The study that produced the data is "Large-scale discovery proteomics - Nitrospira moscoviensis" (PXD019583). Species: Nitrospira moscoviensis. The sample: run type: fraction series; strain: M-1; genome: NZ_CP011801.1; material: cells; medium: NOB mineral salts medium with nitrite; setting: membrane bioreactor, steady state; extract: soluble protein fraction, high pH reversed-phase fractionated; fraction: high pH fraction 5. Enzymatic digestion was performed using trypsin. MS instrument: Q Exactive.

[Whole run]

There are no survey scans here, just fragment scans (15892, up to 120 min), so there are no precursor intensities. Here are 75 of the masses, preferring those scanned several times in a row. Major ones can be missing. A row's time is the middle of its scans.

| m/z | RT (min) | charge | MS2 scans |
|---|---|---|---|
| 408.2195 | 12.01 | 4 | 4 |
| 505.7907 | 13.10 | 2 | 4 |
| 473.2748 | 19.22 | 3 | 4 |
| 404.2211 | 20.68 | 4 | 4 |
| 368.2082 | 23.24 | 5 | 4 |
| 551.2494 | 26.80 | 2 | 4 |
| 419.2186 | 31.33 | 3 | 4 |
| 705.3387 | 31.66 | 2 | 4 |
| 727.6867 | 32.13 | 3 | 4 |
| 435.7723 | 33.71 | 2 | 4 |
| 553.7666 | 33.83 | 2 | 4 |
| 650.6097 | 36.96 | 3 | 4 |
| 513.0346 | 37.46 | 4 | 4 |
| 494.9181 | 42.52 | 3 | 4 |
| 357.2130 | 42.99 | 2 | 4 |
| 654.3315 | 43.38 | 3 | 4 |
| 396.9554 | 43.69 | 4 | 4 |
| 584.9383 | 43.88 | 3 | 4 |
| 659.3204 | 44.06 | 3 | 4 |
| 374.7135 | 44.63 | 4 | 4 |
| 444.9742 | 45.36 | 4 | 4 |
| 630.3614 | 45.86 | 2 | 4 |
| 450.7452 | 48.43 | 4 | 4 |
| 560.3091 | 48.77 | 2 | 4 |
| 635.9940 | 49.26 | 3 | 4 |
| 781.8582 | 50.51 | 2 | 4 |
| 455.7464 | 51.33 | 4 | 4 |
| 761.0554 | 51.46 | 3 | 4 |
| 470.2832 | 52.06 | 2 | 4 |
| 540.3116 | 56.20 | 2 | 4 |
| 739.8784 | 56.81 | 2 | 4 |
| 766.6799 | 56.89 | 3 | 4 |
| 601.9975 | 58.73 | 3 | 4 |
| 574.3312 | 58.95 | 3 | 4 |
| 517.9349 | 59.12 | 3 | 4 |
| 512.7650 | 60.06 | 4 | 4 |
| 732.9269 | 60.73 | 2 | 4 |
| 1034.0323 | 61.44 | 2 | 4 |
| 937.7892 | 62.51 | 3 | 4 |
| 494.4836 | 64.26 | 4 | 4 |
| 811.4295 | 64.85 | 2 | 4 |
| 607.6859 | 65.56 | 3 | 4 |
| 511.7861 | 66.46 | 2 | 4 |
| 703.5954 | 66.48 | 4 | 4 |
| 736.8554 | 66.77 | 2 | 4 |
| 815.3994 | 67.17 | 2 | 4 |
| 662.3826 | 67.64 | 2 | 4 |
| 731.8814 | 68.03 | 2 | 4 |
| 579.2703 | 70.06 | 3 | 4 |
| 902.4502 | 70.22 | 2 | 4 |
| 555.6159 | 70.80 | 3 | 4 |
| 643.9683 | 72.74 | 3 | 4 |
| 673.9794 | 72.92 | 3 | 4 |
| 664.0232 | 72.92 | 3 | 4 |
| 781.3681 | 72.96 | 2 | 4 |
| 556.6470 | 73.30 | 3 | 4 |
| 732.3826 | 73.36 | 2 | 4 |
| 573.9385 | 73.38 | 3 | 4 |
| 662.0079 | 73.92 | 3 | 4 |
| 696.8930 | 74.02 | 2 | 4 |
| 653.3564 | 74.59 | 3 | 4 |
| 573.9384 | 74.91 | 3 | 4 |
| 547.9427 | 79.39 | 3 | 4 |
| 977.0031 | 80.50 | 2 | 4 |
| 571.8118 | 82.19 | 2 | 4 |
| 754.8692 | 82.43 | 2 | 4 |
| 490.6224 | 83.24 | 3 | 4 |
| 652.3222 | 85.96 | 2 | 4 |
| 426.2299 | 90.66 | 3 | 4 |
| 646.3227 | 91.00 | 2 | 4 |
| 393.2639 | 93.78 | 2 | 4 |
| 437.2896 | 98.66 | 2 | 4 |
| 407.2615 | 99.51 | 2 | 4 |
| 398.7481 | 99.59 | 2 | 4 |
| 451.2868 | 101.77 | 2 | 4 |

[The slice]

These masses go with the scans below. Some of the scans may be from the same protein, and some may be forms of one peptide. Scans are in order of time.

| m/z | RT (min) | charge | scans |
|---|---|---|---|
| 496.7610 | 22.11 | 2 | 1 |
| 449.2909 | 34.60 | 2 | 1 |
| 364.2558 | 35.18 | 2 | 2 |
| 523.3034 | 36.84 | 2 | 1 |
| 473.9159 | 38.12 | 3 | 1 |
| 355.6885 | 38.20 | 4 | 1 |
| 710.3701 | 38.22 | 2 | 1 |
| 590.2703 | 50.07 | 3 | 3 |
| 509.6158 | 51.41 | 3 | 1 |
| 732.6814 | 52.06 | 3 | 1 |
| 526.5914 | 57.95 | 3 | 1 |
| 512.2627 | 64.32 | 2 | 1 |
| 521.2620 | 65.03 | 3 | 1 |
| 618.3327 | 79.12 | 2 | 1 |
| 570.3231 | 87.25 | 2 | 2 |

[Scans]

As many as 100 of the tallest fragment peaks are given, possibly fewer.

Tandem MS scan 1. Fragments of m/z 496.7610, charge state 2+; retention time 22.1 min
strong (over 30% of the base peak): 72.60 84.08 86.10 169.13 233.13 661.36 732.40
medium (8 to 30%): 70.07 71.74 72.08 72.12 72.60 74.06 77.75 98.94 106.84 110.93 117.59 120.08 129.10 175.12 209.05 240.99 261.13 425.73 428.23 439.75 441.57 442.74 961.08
Annotated peaks: a2 = 233.13 | y8 = 732.40 | imm L/I = 86.10 | y7 = 661.36 | imm T = 74.06 | b2 = 261.13 | y1 = 175.12
Best hit: M(ox)IAGTGLASR (prob. 0.90)
Protein: Pseudouridine synthase (rluB, A0A0K2G9Z3)

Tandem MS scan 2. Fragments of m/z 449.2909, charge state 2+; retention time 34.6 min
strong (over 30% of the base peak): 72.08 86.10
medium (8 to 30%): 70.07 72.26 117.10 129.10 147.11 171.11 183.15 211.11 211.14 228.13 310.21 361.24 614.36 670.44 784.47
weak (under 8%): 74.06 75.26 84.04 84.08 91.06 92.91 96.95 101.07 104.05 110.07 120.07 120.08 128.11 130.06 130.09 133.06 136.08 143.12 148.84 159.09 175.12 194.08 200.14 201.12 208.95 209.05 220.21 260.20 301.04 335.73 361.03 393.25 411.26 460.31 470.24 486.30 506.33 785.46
Annotated peaks: imm L/I = 86.10 | imm V = 72.08 | imm P = 70.07 | internal-PI-CO = 183.15 | b2 = 228.13 | internal-PI = 211.14 | b2-NH3 = 211.11 | y6 = 670.44 | y1 = 147.11 | internal-PIV = 310.21 | y1-H2O = 129.10 | y3 = 361.24 | imm K-NH3 = 84.08 | y4 = 460.31 | internal-PIVT = 411.26 | imm Q-NH3 = 84.04 | imm Q = 101.07 | y1-NH3 = 130.09 | y2 = 260.20 | internal-VT = 201.12 | imm T = 74.06 | y6++ = 335.73 | a2 = 200.14
Best hit: VQPIVTLK (prob. 0.99)
Protein: SHOCT domain-containing protein (NITMOv2_0796, A0A0K2G8D0)

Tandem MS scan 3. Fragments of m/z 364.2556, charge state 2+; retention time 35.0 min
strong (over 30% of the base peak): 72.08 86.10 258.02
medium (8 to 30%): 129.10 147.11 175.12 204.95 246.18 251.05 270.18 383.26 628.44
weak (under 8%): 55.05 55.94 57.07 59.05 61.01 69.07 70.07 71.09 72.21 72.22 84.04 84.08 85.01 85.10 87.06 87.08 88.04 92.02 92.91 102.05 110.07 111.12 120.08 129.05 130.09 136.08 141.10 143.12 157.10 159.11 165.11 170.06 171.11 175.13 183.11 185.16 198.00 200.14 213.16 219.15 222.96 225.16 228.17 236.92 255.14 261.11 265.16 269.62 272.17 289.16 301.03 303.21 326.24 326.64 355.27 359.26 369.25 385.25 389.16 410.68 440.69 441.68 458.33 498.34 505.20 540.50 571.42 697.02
Annotated peaks: imm V = 72.08 | imm L/I = 86.10 | b3 = 270.18 | a2 = 129.10 | y2 = 246.18 | y1 = 147.11 | y6 = 628.44 | internal-GIVL = 383.26 | internal-IV = 213.16 | imm K-NH3 = 84.08 | y3 = 359.26 | b2 = 157.10 | y4 = 458.33 | internal-IV-CO = 185.16 | internal-GI = 171.11 | b4 = 369.25 | internal-IVL = 326.24 | y1-NH3 = 130.09 | internal-GI-CO = 143.12 | y2-H2O = 228.17
Best hit: VGIVLVK (prob. 0.99)
Protein: Uncharacterized protein (NITMOv2_3627, A0A0K2GGQ6)

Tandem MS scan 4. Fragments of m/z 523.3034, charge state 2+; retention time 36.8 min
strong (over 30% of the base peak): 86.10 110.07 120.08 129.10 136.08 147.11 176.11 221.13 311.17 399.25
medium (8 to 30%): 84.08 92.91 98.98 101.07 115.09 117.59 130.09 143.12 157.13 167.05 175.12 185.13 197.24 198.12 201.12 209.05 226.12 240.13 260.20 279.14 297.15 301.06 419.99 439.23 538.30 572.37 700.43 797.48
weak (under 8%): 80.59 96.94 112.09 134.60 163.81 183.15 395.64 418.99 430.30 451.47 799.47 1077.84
Annotated peaks: imm L/I = 86.10 | y1-H2O = 129.10 | a2 = 221.13 | y1 = 147.11 | imm F = 120.08 | y8++ = 399.25 | imm K-NH3 = 84.08 | y6 = 572.37 | y1-NH3 = 130.09 | internal-PQAAAV = 538.30 | y8 = 797.48 | internal-PQA = 297.15 | internal-PQAAA = 439.23 | y7 = 700.43 | y2 = 260.20 | imm Q = 101.07 | y4 = 430.30
Best hit: FTPQAAAVIK (prob. 0.99)
Protein: protein-glutamate O-methyltransferase (NITMOv2_3903, A0A0K2GH53)

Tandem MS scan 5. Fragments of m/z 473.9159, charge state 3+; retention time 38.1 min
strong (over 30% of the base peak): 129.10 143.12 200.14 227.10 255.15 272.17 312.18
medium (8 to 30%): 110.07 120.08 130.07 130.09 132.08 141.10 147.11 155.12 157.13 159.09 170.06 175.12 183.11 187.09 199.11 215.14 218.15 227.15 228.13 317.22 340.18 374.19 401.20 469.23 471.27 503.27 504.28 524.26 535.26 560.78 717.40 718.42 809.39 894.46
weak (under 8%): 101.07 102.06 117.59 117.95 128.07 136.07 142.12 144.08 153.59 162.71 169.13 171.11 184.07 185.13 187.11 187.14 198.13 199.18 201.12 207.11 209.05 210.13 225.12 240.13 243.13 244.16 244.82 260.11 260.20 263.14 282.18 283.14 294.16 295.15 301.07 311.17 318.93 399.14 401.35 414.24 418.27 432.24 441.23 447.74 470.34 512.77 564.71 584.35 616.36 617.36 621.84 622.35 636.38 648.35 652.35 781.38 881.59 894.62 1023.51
Annotated peaks: y2 = 312.18 | a2 = 272.17 | y1 = 175.12 | y4 = 524.26 | imm W = 159.09 | imm H = 110.07 | y9++ = 560.78 | y9+++ = 374.19 | y7 = 894.46 | internal-IPE = 340.18 | internal-PELE = 469.23 | y7++ = 447.74 | y5 = 652.35 | y6 = 781.38 | y8 = 1023.51 | y2-H2O = 294.16 | imm E = 102.06 | y2-NH3 = 295.15
Best hit: WIPELEKPDHR (prob. 0.99)
Protein: DsrE family protein (NITMOv2_4227, A0A0K2GI45)
Probable second peptide in the scan: NITIADVAK, 2+, precursor 472.77. Ions: y1 = 147.11 | y2 = 218.15 | b2 = 228.13 | y3 = 317.22 | y4 = 432.24 | y6 = 616.36 | y7 = 717.40

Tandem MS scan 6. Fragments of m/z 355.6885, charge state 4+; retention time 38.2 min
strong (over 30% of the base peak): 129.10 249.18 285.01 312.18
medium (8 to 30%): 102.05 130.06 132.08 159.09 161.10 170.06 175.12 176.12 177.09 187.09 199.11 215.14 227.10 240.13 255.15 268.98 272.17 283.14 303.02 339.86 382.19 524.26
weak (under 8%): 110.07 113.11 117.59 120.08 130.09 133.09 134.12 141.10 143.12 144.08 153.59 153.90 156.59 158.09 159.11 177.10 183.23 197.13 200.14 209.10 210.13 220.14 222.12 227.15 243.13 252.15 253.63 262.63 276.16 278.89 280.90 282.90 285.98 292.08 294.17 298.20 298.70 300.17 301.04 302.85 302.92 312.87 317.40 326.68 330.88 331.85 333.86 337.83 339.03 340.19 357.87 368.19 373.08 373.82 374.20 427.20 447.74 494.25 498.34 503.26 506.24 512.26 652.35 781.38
Same neutral mass as scan 5, in a different charge state and at about the same time. The peaks in common include that scan's y1, y2, y4, y5, y6, y7++ and y9+++.
Annotated peaks: y2 = 312.18 | y4 = 524.26 | imm W = 159.09 | a2 = 272.17 | y1 = 175.12 | imm E = 102.05 | y6-H2O++ = 382.19 | imm H = 110.07 | y5++ = 326.68 | y4++ = 262.63 | y5 = 652.35 | y8-H2O++ = 503.26 | y9+++ = 374.20 | b2 = 300.17 | y8++ = 512.26 | internal-IPE = 340.19 | y2-H2O = 294.17 | y3 = 427.20 | y4-H2O = 506.24 | y7++ = 447.74 | y2++ = 156.59 | y4-H2O++ = 253.63 | y6 = 781.38 | y1-NH3 = 158.09
Best hit: WIPELEKPDHR (prob. 0.99)
Protein: DsrE family protein (NITMOv2_4227, A0A0K2GI45)

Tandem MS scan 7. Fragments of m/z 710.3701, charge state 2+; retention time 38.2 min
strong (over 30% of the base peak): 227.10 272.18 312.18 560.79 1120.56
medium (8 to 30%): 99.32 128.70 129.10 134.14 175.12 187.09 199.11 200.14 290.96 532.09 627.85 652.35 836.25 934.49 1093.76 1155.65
The same neutral mass as scan 5, at another charge and at about the same time. Shared peaks include that scan's y1, y2, y5 and y9++.
Annotated peaks: y2 = 312.18 | a2 = 272.18 | internal-PE = 227.10 | y9++ = 560.79 | y9 = 1120.56 | y1 = 175.12 | y5 = 652.35 | internal-PE-CO = 199.11
Best hit: WIPELEKPDHR (prob. 0.90)
Protein: DsrE family protein (NITMOv2_4227, A0A0K2GI45)

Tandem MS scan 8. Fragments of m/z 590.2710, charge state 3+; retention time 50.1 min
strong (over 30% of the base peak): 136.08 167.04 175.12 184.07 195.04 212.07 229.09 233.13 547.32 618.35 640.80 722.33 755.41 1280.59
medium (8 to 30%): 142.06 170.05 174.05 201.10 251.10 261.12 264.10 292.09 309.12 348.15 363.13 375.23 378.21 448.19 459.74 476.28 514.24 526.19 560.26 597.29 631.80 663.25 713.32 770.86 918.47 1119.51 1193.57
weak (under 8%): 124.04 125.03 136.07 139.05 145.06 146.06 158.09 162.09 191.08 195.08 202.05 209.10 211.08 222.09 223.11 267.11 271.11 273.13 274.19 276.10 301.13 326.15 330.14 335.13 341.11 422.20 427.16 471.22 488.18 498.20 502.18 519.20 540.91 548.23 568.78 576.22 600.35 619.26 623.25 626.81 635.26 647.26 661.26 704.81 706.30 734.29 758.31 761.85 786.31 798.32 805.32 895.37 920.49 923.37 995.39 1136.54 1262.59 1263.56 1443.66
Annotated peaks: no ion series assigned
Best hit: none found

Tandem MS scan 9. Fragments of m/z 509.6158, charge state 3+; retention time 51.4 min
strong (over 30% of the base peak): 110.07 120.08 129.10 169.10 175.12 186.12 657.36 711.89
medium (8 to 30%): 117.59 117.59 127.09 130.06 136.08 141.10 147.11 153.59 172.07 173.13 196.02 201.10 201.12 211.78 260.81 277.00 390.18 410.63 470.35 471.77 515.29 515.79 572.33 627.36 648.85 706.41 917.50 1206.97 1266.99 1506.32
Annotated peaks: y12++ = 657.36 | a2 = 186.12 | y1 = 175.12 | y9++ isotope = 515.79 | y12-NH3++ = 648.85 | y9++ = 515.29 | y5-NH3 = 627.36 | y8++ = 471.77
Best hit: NVGNLSQAVAEIRR (prob. 0.90)
Protein: Demethylmenaquinone methyltransferase (ubiE, A0A0K2G7J7)

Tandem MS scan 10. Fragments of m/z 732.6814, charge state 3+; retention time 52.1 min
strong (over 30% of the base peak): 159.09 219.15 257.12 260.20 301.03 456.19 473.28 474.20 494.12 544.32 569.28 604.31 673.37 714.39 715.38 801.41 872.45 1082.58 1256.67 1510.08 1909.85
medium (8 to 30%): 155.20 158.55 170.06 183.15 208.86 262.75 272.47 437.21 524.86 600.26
Annotated peaks: no ion series assigned
Best hit: not identified

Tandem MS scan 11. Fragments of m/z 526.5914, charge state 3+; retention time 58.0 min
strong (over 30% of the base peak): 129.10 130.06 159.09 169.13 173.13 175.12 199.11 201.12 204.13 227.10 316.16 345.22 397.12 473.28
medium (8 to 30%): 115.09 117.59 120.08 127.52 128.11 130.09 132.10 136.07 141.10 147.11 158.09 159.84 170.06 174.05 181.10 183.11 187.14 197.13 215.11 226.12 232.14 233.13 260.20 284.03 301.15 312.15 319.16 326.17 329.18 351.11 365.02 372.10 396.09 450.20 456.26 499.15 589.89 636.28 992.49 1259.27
Annotated peaks: y1-H2O = 129.10 | y2 = 204.13 | imm W = 159.09 | a2 = 233.13 | y1 = 147.11 | y5 = 636.28 | b3-CH4SO = 326.17 | y4 = 450.20 | y3-H2O = 301.15 | y8 = 992.49 | b2-CH4SO = 197.13 | y3 = 319.16 | y1-NH3 = 130.09
Best hit: M(ox)LEPVDKIWMDGK (prob. 0.99)
Protein: Branched-chain-amino-acid aminotransferase (ilvE, A0A0K2GA12)

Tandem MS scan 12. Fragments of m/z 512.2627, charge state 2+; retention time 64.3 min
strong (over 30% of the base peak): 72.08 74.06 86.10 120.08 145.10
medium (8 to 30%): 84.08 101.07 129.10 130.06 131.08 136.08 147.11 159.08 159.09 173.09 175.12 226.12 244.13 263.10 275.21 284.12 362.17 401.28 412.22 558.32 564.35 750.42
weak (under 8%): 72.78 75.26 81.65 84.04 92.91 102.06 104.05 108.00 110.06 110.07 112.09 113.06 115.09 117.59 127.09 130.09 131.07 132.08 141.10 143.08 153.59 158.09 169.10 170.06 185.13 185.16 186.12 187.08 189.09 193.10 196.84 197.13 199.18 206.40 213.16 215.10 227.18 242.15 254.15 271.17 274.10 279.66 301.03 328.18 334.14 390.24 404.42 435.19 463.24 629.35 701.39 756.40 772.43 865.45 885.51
Annotated peaks: imm L/I = 86.10 | a1 = 74.06 | y1 = 175.12 | b2 = 159.08 | imm W = 159.09 | y5 = 750.42 | y4 = 564.35 | imm Y = 136.08 | a2 = 131.08 | y3 = 401.28 | b3 = 274.10 | y6 = 865.45 | y1-NH3 = 158.09 | internal-YLL = 390.24 | imm R-NH3 = 112.09 | y2-NH3 = 271.17
Best hit: TGDWYLLR (prob. 0.99)
Protein: protein-glutamate O-methyltransferase (NITMOv2_3903, A0A0K2GH53)

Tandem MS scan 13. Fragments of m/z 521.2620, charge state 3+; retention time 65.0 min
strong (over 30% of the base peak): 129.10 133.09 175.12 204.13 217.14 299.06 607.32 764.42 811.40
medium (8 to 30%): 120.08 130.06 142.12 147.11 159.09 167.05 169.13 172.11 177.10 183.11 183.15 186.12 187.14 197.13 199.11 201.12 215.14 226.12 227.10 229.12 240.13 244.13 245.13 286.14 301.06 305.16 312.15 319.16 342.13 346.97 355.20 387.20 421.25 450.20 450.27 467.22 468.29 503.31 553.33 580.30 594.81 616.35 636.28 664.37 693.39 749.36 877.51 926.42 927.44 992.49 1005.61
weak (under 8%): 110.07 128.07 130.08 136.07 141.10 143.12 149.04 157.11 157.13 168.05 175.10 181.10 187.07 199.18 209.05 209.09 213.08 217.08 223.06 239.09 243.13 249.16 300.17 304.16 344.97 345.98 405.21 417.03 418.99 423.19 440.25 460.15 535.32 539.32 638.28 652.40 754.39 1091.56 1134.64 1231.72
Relative to scan 11, the neutral mass is about 15.99 Da lighter. The peaks in common include that scan's y1, y2, y3, y4, y5 and y8.
Annotated peaks: a2 = 217.14 | y1-H2O = 129.10 | y2 = 204.13 | y5 = 636.28 | b2 = 245.13 | y4 = 450.20 | y3 = 319.16 | y8 = 992.49 | y10++ = 594.81 | y2-H2O = 186.12 | y6 = 749.36 | y1 = 147.11 | imm W = 159.09 | y9 = 1091.56 | y1-NH3 = 130.08
Best hit: MLEPVDKIWMDGK (prob. 0.99)
Protein: Branched-chain-amino-acid aminotransferase (ilvE, A0A0K2GA12)
Probable second peptide in the scan: LDGFGEVFR, 2+, precursor 520.26. Ions: y1 = 175.12 | b2 = 229.12 | b3 = 286.14 | y3 = 421.25 | y5 = 607.32 | y7 = 811.40

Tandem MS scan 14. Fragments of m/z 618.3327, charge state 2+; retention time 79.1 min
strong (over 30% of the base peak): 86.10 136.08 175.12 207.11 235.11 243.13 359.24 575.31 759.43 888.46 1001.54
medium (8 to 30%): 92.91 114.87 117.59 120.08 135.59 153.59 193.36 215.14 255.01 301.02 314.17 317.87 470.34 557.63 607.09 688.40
Annotated peaks: b2 = 235.11 | imm L/I = 86.10 | imm Y = 136.08 | a2 = 207.11 | y7 = 759.43 | y1 = 175.12 | y9 = 1001.54 | y3 = 359.24 | y8 = 888.46 | internal-LE = 243.13 | y5 = 575.31 | y6 = 688.40 | internal-ALE = 314.17 | internal-IT = 215.14
Best hit: YALEAITDALR (prob. 0.99)
Protein: Oxidoreductase, Glucose/ribitol dehydrogenase family (NITMOv2_2534, A0A0K2GED2)

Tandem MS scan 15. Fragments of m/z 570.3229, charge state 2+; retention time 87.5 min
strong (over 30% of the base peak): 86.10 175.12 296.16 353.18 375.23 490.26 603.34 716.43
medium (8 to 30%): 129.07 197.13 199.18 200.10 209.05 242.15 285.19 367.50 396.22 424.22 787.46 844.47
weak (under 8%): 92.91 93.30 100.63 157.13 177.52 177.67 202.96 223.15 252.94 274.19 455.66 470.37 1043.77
Annotated peaks: b4 = 353.18 | y5 = 603.34 | b3 = 296.16 | imm L/I = 86.10 | y6 = 716.43 | y3 = 375.23 | y4 = 490.26 | y1 = 175.12 | b5 = 424.22 | a2 = 197.13 | internal-AG = 129.07 | y8 = 844.47 | y7 = 787.46 | internal-AGA = 200.10 | a5 = 396.22 | internal-IAG = 242.15 | y2 = 274.19
Best hit: (pyro)-QIAGAILDTVR (prob. 0.99)
Protein: Branched-chain-amino-acid aminotransferase (ilvE, A0A0K2GA12)

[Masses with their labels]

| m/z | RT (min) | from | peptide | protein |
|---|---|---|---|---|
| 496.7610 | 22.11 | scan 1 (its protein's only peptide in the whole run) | M(ox)IAGTGLASR | rluB (rests on one peptide) |
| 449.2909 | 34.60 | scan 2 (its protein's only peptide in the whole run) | VQPIVTLK | SHOCT domain-containing protein (A0A0K2G8D0) (rests on one peptide) |
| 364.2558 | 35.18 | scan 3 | VGIVLVK | Uncharacterized protein (A0A0K2GGQ6) |
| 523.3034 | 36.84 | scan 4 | FTPQAAAVIK | protein-glutamate O-methyltransferase (A0A0K2GH53) |
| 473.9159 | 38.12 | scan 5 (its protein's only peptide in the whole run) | WIPELEKPDHR | DsrE family protein (A0A0K2GI45) (rests on one peptide) |
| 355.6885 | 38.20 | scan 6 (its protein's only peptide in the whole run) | WIPELEKPDHR | DsrE family protein (A0A0K2GI45) (rests on one peptide) |
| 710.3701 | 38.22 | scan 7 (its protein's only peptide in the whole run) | WIPELEKPDHR | DsrE family protein (A0A0K2GI45) (rests on one peptide) |
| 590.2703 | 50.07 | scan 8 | not assigned | - |
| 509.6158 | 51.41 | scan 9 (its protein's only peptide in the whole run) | NVGNLSQAVAEIRR | ubiE (rests on one peptide) |
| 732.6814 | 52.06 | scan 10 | not assigned | - |
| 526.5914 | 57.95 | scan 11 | M(ox)LEPVDKIWMDGK | ilvE |
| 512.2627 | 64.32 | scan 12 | TGDWYLLR | protein-glutamate O-methyltransferase (A0A0K2GH53) |
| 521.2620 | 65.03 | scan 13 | MLEPVDKIWMDGK | ilvE |
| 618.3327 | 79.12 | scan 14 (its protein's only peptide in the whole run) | YALEAITDALR | Oxidoreductase, Glucose/ribitol dehydrogenase family (A0A0K2GED2) (rests on one peptide) |
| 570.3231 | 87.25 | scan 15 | (pyro)-QIAGAILDTVR | ilvE |

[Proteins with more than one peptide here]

- Scans 4 and 12: 2 peptides of protein-glutamate O-methyltransferase (NITMOv2_3903, A0A0K2GH53). These scans cover residues 783-792 and 836-843 of its 1116 residues.
- Scans 11, 13 and 15: 2 peptides of Branched-chain-amino-acid aminotransferase (ilvE, A0A0K2GA12). These scans cover residues 1-13 and 77-87 of its 304 residues.